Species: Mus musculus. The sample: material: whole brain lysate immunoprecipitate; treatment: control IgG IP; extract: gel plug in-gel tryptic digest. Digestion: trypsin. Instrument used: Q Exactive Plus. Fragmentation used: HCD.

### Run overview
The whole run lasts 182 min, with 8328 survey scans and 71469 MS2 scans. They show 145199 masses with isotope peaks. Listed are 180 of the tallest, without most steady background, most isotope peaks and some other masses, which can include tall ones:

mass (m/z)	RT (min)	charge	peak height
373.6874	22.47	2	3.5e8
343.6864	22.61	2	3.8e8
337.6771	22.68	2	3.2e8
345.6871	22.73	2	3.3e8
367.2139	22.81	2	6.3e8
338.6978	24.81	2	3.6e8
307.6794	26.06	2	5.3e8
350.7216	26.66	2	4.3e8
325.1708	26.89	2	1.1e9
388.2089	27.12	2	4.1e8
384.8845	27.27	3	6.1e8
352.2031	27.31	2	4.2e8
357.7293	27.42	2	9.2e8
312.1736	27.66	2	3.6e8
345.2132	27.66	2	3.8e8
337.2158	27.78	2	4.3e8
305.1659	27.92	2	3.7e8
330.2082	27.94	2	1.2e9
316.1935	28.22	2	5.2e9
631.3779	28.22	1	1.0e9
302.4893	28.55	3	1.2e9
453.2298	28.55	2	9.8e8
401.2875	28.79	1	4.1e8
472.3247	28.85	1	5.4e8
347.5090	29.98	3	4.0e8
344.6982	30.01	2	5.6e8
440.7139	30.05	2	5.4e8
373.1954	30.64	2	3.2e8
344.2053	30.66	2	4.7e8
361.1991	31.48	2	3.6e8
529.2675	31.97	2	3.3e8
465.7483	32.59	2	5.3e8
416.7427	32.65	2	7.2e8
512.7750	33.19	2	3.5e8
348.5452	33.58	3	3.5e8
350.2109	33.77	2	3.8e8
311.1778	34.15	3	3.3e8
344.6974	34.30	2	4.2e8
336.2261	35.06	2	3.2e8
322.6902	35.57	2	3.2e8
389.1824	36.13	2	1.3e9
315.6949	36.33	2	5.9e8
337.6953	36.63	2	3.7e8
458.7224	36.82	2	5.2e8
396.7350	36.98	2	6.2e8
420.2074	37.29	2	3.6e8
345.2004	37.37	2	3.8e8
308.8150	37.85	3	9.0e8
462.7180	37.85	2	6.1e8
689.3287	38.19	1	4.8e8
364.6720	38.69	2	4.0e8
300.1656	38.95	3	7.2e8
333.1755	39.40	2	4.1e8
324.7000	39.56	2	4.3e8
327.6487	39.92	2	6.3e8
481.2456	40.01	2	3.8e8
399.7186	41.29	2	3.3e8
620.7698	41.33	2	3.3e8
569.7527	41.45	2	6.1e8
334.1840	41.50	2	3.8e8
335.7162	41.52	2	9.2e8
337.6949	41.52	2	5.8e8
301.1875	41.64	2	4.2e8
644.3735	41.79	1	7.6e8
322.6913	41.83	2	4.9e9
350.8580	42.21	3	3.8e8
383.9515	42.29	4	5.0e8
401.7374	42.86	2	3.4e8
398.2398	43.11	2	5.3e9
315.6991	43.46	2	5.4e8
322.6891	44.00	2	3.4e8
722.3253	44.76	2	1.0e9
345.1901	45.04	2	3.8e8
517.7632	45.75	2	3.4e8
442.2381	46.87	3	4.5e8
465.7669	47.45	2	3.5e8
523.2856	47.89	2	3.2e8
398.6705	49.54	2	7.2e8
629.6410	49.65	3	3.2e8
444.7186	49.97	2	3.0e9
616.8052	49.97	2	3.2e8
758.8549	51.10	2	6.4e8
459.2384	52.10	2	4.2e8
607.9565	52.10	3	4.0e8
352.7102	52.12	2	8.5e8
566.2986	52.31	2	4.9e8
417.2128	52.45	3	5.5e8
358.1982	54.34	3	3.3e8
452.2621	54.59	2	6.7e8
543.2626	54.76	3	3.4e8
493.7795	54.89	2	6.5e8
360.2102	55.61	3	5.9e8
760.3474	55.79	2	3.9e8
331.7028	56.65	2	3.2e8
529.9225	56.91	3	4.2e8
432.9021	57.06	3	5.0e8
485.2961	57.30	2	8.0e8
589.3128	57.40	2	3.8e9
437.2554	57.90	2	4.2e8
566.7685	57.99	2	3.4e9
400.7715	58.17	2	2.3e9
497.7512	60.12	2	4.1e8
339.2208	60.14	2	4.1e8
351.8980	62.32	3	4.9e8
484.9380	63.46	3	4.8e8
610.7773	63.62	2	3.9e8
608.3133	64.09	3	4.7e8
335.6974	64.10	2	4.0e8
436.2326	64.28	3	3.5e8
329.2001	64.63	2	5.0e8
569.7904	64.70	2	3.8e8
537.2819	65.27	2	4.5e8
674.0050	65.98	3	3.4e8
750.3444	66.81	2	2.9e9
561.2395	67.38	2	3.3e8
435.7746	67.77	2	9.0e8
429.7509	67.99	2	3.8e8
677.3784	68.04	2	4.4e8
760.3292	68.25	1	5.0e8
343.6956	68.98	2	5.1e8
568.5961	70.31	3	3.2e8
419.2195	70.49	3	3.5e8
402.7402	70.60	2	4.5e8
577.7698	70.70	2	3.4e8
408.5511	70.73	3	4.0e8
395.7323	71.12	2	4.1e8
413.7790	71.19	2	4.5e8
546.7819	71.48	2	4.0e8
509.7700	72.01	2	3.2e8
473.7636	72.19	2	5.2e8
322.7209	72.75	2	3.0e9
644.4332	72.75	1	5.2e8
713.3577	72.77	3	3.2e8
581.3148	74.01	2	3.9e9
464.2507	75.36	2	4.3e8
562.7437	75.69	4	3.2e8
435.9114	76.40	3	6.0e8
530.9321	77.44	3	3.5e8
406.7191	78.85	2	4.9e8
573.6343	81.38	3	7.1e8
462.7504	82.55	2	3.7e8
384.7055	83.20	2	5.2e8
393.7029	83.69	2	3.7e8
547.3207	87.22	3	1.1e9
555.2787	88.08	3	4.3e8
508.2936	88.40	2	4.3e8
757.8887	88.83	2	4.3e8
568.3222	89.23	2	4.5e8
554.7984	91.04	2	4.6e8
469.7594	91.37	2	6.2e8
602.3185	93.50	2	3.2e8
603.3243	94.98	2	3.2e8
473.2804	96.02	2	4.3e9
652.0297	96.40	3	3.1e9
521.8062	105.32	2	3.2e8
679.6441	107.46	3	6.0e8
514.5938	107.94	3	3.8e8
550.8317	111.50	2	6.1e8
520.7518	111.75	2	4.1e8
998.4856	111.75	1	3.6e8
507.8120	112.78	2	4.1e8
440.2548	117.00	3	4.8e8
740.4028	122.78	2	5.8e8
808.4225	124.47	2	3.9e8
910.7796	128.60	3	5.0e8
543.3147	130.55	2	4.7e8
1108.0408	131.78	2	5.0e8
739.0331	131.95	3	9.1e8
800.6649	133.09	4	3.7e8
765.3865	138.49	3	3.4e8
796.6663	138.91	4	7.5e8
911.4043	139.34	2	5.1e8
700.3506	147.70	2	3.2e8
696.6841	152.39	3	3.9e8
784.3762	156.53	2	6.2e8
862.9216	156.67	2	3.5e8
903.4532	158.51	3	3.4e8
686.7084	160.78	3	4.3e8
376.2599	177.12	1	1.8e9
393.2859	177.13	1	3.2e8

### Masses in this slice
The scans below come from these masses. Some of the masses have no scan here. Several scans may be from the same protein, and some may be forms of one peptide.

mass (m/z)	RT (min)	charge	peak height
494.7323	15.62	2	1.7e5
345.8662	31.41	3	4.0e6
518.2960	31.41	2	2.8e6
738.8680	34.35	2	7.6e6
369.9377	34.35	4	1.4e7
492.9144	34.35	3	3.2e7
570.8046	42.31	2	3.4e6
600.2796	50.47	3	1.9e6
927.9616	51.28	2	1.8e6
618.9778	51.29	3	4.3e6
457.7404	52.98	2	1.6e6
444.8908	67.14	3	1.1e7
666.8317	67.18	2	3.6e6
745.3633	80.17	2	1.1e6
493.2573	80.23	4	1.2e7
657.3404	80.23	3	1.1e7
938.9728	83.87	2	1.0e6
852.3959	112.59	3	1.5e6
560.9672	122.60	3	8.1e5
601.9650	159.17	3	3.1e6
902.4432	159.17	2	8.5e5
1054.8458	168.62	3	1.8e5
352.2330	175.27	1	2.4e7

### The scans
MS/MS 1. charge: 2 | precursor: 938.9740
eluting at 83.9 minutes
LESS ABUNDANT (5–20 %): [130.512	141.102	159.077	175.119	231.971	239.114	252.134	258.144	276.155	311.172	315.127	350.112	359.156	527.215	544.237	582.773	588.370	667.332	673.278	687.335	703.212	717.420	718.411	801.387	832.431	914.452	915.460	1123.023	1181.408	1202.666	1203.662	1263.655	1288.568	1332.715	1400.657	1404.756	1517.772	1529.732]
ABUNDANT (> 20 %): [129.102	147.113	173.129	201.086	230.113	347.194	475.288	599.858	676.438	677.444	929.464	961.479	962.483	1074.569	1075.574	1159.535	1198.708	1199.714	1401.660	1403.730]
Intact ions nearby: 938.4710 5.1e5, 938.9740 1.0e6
ID: SAAENAEKIEDELKAEK via the M+2 peak (very high, 99%)
Peaks accounted for: 129.10 [y1-H2O], 147.11 [y1], 159.08 [b2], 230.11 [b3], 258.14 [y2-H2O], 276.16 [y2], 315.13 [AEN internal], 347.19 [y3], 359.16 [b4], 475.29 [y4], 527.22 [b6-NH3], 544.24 [b6], 588.37 [y5], 673.28 [b7], 717.42 [y6], 832.43 [y7], 914.45 [b9], 915.46 [b9 M+1], 929.46 [precursor-NH3(2+)], 961.48 [y8], 962.48 [y8 M+1], 1074.57 [y9], 1075.57 [y9 M+1], 1202.67 [y10], 1203.66 [y10 M+1], 1400.66 [b13], 1401.66 [b13 M+1]

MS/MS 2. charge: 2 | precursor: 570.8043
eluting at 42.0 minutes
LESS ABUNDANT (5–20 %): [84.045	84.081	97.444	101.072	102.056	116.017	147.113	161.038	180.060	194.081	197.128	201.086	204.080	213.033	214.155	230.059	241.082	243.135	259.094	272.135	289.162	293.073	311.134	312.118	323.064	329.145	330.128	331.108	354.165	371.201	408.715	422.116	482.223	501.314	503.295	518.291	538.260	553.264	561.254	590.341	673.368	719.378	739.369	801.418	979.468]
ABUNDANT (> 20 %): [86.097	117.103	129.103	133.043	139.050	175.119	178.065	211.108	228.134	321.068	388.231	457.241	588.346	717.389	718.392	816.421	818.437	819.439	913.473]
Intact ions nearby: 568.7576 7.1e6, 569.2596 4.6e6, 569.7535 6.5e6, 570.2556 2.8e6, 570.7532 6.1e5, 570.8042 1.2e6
ID: VQPPSEVTQR (very high, 99%)
Peaks accounted for: 84.05 [immonium E-H2O], 101.07 [immonium Q], 102.06 [immonium E], 175.12 [y1], 211.11 [b2-NH3], 228.13 [b2], 408.72 [y7(2+)], 457.24 [y8(2+)], 503.30 [y4], 816.42 [y7], 913.47 [y8]
Likely co-fragmented peptide: C(cam)C(cam)TESLVNR, charge 2, m/z 569.75; its peaks: 289.16 [y2], 321.07 [b2], 388.23 [y3], 422.12 [b3], 501.31 [y4], 588.35 [y5], 717.39 [y6], 818.44 [y7]

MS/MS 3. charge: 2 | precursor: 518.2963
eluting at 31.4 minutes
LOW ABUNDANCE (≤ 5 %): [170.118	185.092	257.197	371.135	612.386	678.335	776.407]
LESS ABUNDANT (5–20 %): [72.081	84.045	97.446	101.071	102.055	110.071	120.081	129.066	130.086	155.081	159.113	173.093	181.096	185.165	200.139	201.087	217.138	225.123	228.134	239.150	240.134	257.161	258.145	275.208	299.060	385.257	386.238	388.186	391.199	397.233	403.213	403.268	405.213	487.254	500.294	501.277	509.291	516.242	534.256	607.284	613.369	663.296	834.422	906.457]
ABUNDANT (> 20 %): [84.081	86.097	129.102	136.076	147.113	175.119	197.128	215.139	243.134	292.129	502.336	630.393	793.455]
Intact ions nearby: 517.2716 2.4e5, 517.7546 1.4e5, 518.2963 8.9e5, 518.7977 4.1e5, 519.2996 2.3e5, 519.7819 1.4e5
ID: EIYQVQKK (very high, 99%)
Peaks accounted for: 72.08 [immonium V], 84.05 [immonium E-H2O], 84.08 [immonium K-NH3], 86.10 [immonium L/I], 101.07 [immonium Q], 102.06 [a1], 129.10 [y1-H2O], 130.09 [y1-NH3], 136.08 [immonium Y], 147.11 [y1], 200.14 [QV-CO internal], 215.14 [a2], 225.12 [b2-H2O], 228.13 [QV internal], 243.13 [b2], 257.16 [QK internal], 257.20 [y2-H2O], 275.21 [y2], 292.13 [YQ internal], 385.26 [y3-H2O], 386.24 [y3-NH3], 388.19 [b3-H2O], 391.20 [YQV internal], 397.23 [y6(2+)], 403.27 [y3], 405.21 [IYQ internal], 502.34 [y4], 509.29 [precursor-H2O(2+)], 516.24 [b4-H2O], 534.26 [b4], 613.37 [y5-NH3], 630.39 [y5], 793.46 [y6]

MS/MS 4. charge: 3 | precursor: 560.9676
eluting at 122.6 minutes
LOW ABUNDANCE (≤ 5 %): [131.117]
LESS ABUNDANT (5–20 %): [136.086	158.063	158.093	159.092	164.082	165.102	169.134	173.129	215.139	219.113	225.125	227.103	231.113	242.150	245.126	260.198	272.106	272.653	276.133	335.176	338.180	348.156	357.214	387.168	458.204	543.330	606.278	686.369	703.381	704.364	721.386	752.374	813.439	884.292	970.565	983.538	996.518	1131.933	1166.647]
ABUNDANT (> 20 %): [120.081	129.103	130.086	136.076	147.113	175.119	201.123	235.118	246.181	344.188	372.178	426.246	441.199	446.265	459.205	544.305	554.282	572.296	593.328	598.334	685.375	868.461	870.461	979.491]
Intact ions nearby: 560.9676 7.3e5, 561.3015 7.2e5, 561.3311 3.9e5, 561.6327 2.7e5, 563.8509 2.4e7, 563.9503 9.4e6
ID: (+26)-HAHSILQFQFAEVK (high, 90%)
Peaks accounted for: 120.08 [immonium F], 129.10 [y1-H2O], 130.09 [y1-NH3], 136.09 [a1], 147.11 [y1], 164.08 [b1], 173.13 [SI-CO internal], 201.12 [SI internal], 219.11 [FA internal], 235.12 [b2], 242.15 [LQ internal], 246.18 [y2], 276.13 [QF internal], 338.18 [HSI internal], 344.19 [a3], 348.16 [FAE internal], 357.21 [y3-H2O], 372.18 [b3], 441.20 [b4-H2O], 446.27 [y4], 459.21 [b4], 554.28 [b5-H2O], 572.30 [b5], 593.33 [y5], 685.38 [b6], 703.38 [y6-H2O], 704.36 [y6-NH3], 721.39 [y6], 813.44 [b7], 868.46 [y7], 979.49 [y8-NH3], 996.52 [y8]

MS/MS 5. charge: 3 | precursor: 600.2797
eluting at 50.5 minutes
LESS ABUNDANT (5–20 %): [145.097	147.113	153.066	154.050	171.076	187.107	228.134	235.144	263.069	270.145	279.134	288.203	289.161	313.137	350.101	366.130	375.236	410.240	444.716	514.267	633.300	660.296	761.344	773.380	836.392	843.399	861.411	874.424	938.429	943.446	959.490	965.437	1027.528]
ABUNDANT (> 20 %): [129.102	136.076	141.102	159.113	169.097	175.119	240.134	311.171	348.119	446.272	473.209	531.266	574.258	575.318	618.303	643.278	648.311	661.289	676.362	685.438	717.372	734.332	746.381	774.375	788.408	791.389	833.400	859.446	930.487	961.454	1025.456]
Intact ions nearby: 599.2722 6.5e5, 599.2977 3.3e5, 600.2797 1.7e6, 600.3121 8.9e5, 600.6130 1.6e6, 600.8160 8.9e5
ID: RGSGDTSISM(ox)DTEASIR (very high, 99%)
Peaks accounted for: 175.12 [y1], 288.20 [y2], 350.10 [SM(ox)D internal], 375.24 [y3], 446.27 [y4], 473.21 [b5], 574.26 [b6], 575.32 [y5], 643.28 [b7-H2O], 661.29 [b7], 676.36 [y6], 746.38 [a8], 773.38 [y7-H2O], 774.38 [b8], 791.39 [y7], 843.40 [b9-H2O], 861.41 [b9], 874.42 [y8-CH4SO], 938.43 [y8], 961.45 [y9-CH4SO], 1025.46 [y9]

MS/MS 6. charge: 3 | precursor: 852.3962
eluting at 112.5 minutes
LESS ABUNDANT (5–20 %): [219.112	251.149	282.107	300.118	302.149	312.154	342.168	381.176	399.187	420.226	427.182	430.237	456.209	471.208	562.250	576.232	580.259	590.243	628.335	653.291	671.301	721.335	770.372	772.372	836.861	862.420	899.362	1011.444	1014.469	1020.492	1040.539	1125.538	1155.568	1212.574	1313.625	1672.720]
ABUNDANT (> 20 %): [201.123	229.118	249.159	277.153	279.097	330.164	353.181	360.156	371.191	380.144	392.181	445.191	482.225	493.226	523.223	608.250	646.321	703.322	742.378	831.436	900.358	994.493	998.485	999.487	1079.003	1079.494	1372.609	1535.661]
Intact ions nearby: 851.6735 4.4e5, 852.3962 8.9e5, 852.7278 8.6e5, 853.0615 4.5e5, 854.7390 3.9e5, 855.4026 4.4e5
ID: (pyro)-QTSVGNTVLHYC(cam)SMYGKPEC(cam)LK (very high, 99%)
Peaks accounted for: 282.11 [b3-H2O], 300.12 [b3], 371.19 [a4], 381.18 [b4-H2O], 399.19 [b4], 420.23 [y3], 456.21 [b5], 646.32 [y5], 653.29 [b7-H2O], 671.30 [b7], 770.37 [b8], 831.44 [y7], 836.86 [y13(2+)], 994.49 [y8], 1020.49 [b10], 1079.00 [y18(2+)], 1125.54 [y9], 1212.57 [y10], 1372.61 [y11], 1535.66 [y12], 1672.72 [y13]

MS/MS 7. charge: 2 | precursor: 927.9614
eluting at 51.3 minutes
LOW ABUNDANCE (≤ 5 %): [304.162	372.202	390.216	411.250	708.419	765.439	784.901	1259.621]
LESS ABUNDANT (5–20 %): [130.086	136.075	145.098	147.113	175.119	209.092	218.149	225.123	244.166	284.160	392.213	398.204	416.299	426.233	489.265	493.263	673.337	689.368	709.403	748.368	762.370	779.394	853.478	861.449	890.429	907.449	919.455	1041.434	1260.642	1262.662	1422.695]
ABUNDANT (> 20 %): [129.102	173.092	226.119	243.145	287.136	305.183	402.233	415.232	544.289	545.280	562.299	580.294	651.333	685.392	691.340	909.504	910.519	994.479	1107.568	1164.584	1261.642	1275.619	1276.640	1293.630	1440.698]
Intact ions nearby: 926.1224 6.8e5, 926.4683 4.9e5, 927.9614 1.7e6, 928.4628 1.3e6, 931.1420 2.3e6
ID: TANKFEGLSQQASTSSAK (very high, 99%)
Peaks accounted for: 129.10 [y1-H2O], 130.09 [y1-NH3], 145.10 [a2], 147.11 [y1], 173.09 [b2], 218.15 [y2], 243.15 [NK internal], 287.14 [b3], 305.18 [y3], 390.22 [NKF internal], 392.21 [y4], 398.20 [b4-NH3], 415.23 [b4], 493.26 [y5], 544.29 [b5-H2O], 562.30 [b5], 580.29 [y6], 651.33 [y7], 673.34 [b6-H2O], 691.34 [b6], 748.37 [b7], 762.37 [y8-NH3], 779.39 [y8], 784.90 [y15(2+)], 861.45 [b8], 890.43 [y9-NH3], 907.45 [y9], 919.46 [precursor-NH3(2+)], 994.48 [y10], 1107.57 [y11], 1164.58 [y12], 1293.63 [y13], 1422.70 [y14-H2O], 1440.70 [y14]

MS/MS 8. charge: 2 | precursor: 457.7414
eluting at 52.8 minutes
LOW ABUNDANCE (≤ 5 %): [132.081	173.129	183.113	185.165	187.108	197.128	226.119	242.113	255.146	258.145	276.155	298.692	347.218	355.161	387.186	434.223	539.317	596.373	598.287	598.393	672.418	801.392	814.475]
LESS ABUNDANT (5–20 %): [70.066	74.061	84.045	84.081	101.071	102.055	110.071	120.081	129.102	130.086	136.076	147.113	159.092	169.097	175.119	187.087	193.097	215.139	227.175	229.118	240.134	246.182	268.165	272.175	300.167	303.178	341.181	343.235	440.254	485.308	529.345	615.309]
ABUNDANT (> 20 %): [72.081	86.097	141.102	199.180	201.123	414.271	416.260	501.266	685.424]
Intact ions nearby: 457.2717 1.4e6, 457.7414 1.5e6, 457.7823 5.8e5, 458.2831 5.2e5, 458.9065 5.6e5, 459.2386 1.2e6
ID: LWNPQEK (very high, 99%)
Peaks accounted for: 70.07 [immonium P], 84.05 [immonium E-H2O], 84.08 [immonium K-NH3], 86.10 [immonium L/I], 101.07 [immonium Q], 102.06 [immonium E], 129.10 [y1-H2O], 130.09 [y1-NH3], 147.11 [y1], 159.09 [immonium W], 258.15 [y2-H2O], 272.18 [a2], 276.16 [y2], 300.17 [b2], 355.16 [PQE internal], 387.19 [y3-NH3], 501.27 [y4], 598.29 [y5-NH3], 615.31 [y5], 801.39 [y6]

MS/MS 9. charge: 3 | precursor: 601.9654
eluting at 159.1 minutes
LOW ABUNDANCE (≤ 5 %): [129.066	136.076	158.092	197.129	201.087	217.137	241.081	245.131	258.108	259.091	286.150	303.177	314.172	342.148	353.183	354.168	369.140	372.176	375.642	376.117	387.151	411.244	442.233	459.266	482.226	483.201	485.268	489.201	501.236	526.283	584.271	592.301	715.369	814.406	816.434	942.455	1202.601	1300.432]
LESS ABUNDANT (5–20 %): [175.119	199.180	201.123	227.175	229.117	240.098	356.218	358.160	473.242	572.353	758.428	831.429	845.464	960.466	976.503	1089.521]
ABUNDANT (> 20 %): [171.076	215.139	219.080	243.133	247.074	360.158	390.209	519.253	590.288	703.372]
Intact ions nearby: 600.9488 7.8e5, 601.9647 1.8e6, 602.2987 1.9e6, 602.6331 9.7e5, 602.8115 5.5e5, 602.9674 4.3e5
ID: DMLLELEEQLAESQR (very high, 99%)
Peaks accounted for: 158.09 [y1-NH3], 175.12 [y1], 199.18 [LL-CO internal], 201.09 [AE internal], 215.14 [LE-CO internal], 217.14 [ML-CO internal], 219.08 [a2], 227.18 [LL internal], 240.10 [EQ-H2O internal], 241.08 [EE-H2O internal], 243.13 [LE internal], 245.13 [ML internal], 247.07 [b2], 258.11 [EQ internal], 259.09 [EE internal], 286.15 [y2-NH3], 303.18 [y2], 314.17 [LAE internal], 342.15 [b3-H2O], 354.17 [ELE-H2O internal], 356.22 [LLE internal], 360.16 [b3], 369.14 [EEQ-H2O internal], 372.18 [ELE internal], 387.15 [EEQ internal], 390.21 [y3], 473.24 [b4], 501.24 [y4-H2O], 519.25 [y4], 584.27 [b5-H2O], 590.29 [y5], 703.37 [y6], 715.37 [b6], 814.41 [y7-NH3], 831.43 [y7], 942.46 [y8-H2O], 960.47 [y8], 1089.52 [y9], 1202.60 [y10]

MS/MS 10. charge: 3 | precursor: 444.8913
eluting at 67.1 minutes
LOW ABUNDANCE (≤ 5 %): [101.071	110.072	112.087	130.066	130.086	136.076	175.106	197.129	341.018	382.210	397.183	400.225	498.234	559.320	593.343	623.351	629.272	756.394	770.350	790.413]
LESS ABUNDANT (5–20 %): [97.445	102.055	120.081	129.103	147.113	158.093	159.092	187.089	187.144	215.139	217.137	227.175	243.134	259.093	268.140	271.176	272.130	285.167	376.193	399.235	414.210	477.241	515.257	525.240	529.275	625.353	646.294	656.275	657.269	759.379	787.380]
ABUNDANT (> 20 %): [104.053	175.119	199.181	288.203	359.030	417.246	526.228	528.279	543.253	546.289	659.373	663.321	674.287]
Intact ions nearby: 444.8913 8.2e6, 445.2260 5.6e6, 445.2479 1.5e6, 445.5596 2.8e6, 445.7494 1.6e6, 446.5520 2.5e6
ID: QREEMLEEIR (very high, 99%)
Peaks accounted for: 101.07 [a1], 102.06 [immonium E], 104.05 [immonium M], 112.09 [immonium R-NH3], 158.09 [y1-NH3], 175.12 [y1], 215.14 [LE-CO internal], 243.13 [LE internal], 259.09 [EE internal], 268.14 [b2-NH3], 271.18 [y2-NH3], 272.13 [b4(2+)], 285.17 [b2], 288.20 [y2], 397.18 [b3-NH3], 399.24 [y3-H2O], 414.21 [b3], 417.25 [y3], 515.26 [a4], 525.24 [b4-H2O], 526.23 [b4-NH3], 528.28 [y4-H2O], 543.25 [b4], 546.29 [y4], 646.29 [a5], 657.27 [b5-NH3], 659.37 [y5], 674.29 [b5], 759.38 [a6], 770.35 [b6-NH3], 787.38 [b6], 790.41 [y6]

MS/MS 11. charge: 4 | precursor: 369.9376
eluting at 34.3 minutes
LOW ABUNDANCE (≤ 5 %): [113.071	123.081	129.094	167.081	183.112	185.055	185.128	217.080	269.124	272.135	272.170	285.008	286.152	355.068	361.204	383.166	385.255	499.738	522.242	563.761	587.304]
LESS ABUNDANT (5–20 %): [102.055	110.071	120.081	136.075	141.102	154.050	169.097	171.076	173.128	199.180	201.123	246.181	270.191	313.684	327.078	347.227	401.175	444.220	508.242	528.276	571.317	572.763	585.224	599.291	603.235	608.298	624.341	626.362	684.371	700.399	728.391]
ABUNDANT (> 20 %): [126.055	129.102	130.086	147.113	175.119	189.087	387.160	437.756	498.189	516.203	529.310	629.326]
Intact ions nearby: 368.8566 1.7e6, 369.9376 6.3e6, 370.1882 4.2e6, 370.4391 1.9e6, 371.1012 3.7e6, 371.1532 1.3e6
ID: SERDDLREETVK (high, 90%)
Peaks accounted for: 102.06 [immonium E], 129.10 [y1-H2O], 130.09 [y1-NH3], 147.11 [y1], 189.09 [a2], 217.08 [b2], 246.18 [y2], 347.23 [y3], 383.17 [ERD-H2O internal], 387.16 [RDD internal], 401.18 [ERD internal], 437.76 [y7(2+)], 444.22 [b11(3+)], 516.20 [ERDD internal], 528.28 [LREE internal], 585.22 [b5-H2O], 587.30 [y5-H2O], 603.24 [b5]

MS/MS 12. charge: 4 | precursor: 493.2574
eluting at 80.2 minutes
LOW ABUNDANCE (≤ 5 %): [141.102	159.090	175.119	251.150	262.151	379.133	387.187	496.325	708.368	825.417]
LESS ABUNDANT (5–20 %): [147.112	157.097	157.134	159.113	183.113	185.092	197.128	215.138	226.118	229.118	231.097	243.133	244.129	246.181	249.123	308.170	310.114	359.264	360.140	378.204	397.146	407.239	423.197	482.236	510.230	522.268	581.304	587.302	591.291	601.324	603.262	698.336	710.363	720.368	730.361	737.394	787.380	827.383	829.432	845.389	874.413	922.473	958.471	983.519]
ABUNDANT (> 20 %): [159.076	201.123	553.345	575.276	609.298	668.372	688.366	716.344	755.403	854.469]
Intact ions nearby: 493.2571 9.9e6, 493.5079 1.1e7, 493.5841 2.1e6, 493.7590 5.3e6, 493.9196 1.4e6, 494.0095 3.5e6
ID: SALDKTEELEVSN(deam)GHLVK (very high, 99%)
Peaks accounted for: 147.11 [y1], 159.08 [b2], 201.12 [LD-CO internal], 215.14 [EL-CO internal], 229.12 [LD internal], 231.10 [TE internal], 243.13 [EL internal], 244.13 [DK internal], 246.18 [y2], 251.15 [HL internal], 308.17 [GHL internal], 310.11 [N(deam)GH internal], 359.26 [y3], 360.14 [TEE internal], 378.20 [y7(2+)], 387.19 [b4], 397.15 [SN(deam)GH internal], 407.24 [GHLV internal], 423.20 [N(deam)GHL internal], 496.33 [y4], 553.35 [y5], 668.37 [y6], 737.39 [y7-H2O], 755.40 [y7], 854.47 [y8], 874.41 [b8], 983.52 [y9]

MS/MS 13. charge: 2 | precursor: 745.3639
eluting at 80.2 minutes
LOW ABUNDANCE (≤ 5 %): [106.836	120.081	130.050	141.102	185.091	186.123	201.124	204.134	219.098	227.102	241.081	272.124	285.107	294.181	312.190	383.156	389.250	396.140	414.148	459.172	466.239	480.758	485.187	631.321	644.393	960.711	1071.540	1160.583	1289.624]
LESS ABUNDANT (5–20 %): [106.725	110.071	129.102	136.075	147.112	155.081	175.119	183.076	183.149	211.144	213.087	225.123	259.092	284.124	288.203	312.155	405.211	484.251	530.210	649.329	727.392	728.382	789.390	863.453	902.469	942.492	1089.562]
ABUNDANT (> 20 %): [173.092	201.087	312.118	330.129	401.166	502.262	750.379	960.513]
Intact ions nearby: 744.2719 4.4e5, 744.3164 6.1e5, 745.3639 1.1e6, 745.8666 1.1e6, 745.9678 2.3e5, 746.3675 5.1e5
ID: AEEAEPITFPSGGGK (very high, 99%)
Peaks accounted for: 120.08 [immonium F], 129.10 [y1-H2O], 147.11 [y1], 173.09 [a2], 183.08 [b2-H2O], 183.15 [PI-CO internal], 185.09 [PS internal], 186.12 [y2-H2O], 201.09 [b2], 204.13 [y2], 211.14 [PI internal], 227.10 [EP internal], 241.08 [EE-H2O internal], 259.09 [EE internal], 294.18 [PIT-H2O internal], 312.12 [b3-H2O], 312.19 [PIT internal], 330.13 [b3], 383.16 [b4-H2O], 401.17 [b4], 405.21 [y5], 459.17 [EEAE internal], 480.76 [y10(2+)], 484.25 [y6-H2O], 502.26 [y6], 530.21 [b5], 631.32 [y7-H2O], 649.33 [y7], 750.38 [y8], 863.45 [y9], 942.49 [y10-H2O], 960.51 [y10], 1071.54 [y11-H2O], 1089.56 [y11], 1160.58 [y12], 1289.62 [y13]

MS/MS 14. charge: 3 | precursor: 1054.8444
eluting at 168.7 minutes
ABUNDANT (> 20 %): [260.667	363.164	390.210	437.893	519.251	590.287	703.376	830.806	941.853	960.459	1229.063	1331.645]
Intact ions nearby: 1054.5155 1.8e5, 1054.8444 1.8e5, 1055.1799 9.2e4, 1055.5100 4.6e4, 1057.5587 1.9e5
ID: TNFMYQVDTLKDM(ox)LLELEEQLAESQR via the M+2 peak (low, 60%); else TNFM(ox)YQVDTLKDMLLELEEQLAESQR via the M+2 peak (very low, 25%)
Too few site-determining ions to place the modification firmly.
Peaks accounted for under the best match: 363.16 [b3], 390.21 [y3], 519.25 [y4], 590.29 [y5], 703.38 [y6], 960.46 [y8], 1331.65 [y11]

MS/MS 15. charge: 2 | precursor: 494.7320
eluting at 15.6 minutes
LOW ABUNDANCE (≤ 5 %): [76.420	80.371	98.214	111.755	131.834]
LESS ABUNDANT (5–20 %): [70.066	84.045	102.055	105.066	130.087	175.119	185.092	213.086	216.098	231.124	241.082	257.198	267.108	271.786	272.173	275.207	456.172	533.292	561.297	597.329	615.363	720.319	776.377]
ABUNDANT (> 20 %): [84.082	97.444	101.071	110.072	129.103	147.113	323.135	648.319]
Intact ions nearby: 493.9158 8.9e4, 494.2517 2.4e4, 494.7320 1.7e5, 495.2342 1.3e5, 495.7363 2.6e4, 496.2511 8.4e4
ID: (pyro)-QTQDEEKK (very high, 99%)
Peaks accounted for: 84.05 [a1], 84.08 [immonium K-NH3], 101.07 [immonium Q], 102.06 [immonium E], 129.10 [y1-H2O], 130.09 [y1-NH3], 147.11 [y1], 185.09 [a2], 213.09 [b2], 257.20 [y2-H2O], 275.21 [y2], 323.14 [b3-H2O], 456.17 [b4], 533.29 [y4], 648.32 [y5], 776.38 [y6]

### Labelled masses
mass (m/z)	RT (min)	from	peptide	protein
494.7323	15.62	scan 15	(pyro)-QTQDEEKK	Asap1
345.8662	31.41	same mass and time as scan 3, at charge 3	EIYQVQKK	Lrrfip1 (or a close relative)
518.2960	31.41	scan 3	EIYQVQKK	Lrrfip1 (or a close relative)
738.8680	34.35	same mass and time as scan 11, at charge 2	SERDDLREETVK	Lrrfip1 (or a close relative)
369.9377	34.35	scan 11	SERDDLREETVK	Lrrfip1 (or a close relative)
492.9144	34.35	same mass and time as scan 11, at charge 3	SERDDLREETVK	Lrrfip1 (or a close relative)
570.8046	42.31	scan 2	VQPPSEVTQR	Asap1
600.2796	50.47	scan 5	RGSGDTSISM(ox)DTEASIR	Lrrfip1 (or a close relative)
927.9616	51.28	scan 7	TANKFEGLSQQASTSSAK	Asap1
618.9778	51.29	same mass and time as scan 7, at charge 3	TANKFEGLSQQASTSSAK	Asap1
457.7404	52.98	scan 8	LWNPQEK	Strn3
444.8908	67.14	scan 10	QREEMLEEIR	Lrrfip1 (or a close relative)
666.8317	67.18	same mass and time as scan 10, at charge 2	QREEMLEEIR	Lrrfip1 (or a close relative)
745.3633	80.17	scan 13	AEEAEPITFPSGGGK	Strn3
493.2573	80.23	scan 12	SALDKTEELEVSN(deam)GHLVK	Lrrfip1 (or a close relative)
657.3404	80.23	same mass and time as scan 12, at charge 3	SALDKTEELEVSN(deam)GHLVK	Lrrfip1 (or a close relative)
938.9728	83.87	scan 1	SAAENAEKIEDELKAEK via the M+2 peak	Lrrfip1 (or a close relative)
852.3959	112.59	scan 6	(pyro)-QTSVGNTVLHYC(cam)SMYGKPEC(cam)LK	Asap1
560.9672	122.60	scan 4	(+26)-HAHSILQFQFAEVK	Lrrfip1 (or a close relative)
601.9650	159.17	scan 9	DMLLELEEQLAESQR	Lrrfip1 (or a close relative)
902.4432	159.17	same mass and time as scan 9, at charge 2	DMLLELEEQLAESQR	Lrrfip1 (or a close relative)
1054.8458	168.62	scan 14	TNFMYQVDTLKDM(ox)LLELEEQLAESQR via the M+2 peak (site uncertain)	Lrrfip1 (or a close relative)
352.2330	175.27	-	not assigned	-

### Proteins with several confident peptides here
- Scans 1, 3, 4, 5, 9, 10, 11, 12 and 14: 9 peptides of Isoform 2 of Leucine-rich repeat flightless-interacting protein 1 (Lrrfip1, Q3UZ39-2). These scans cover residues 51-58, 234-250, 302-327, 341-354, 359-368, 410-421, 570-586 and 595-612 of its 628 residues. Each could also come from a close relative.
- Scans 2, 6, 7 and 15: 4 peptides of Arf-GAP with SH3 domain, ANK repeat and PH domain-containing protein 1 (Asap1, Q9QWY8). These scans cover residues 277-284, 648-669, 884-901 and 1029-1038 of its 1147 residues.
- Scans 8 and 13: 2 peptides of Striatin-3 (Strn3, Q9ERG2). These scans cover residues 410-424 and 611-617 of its 796 residues.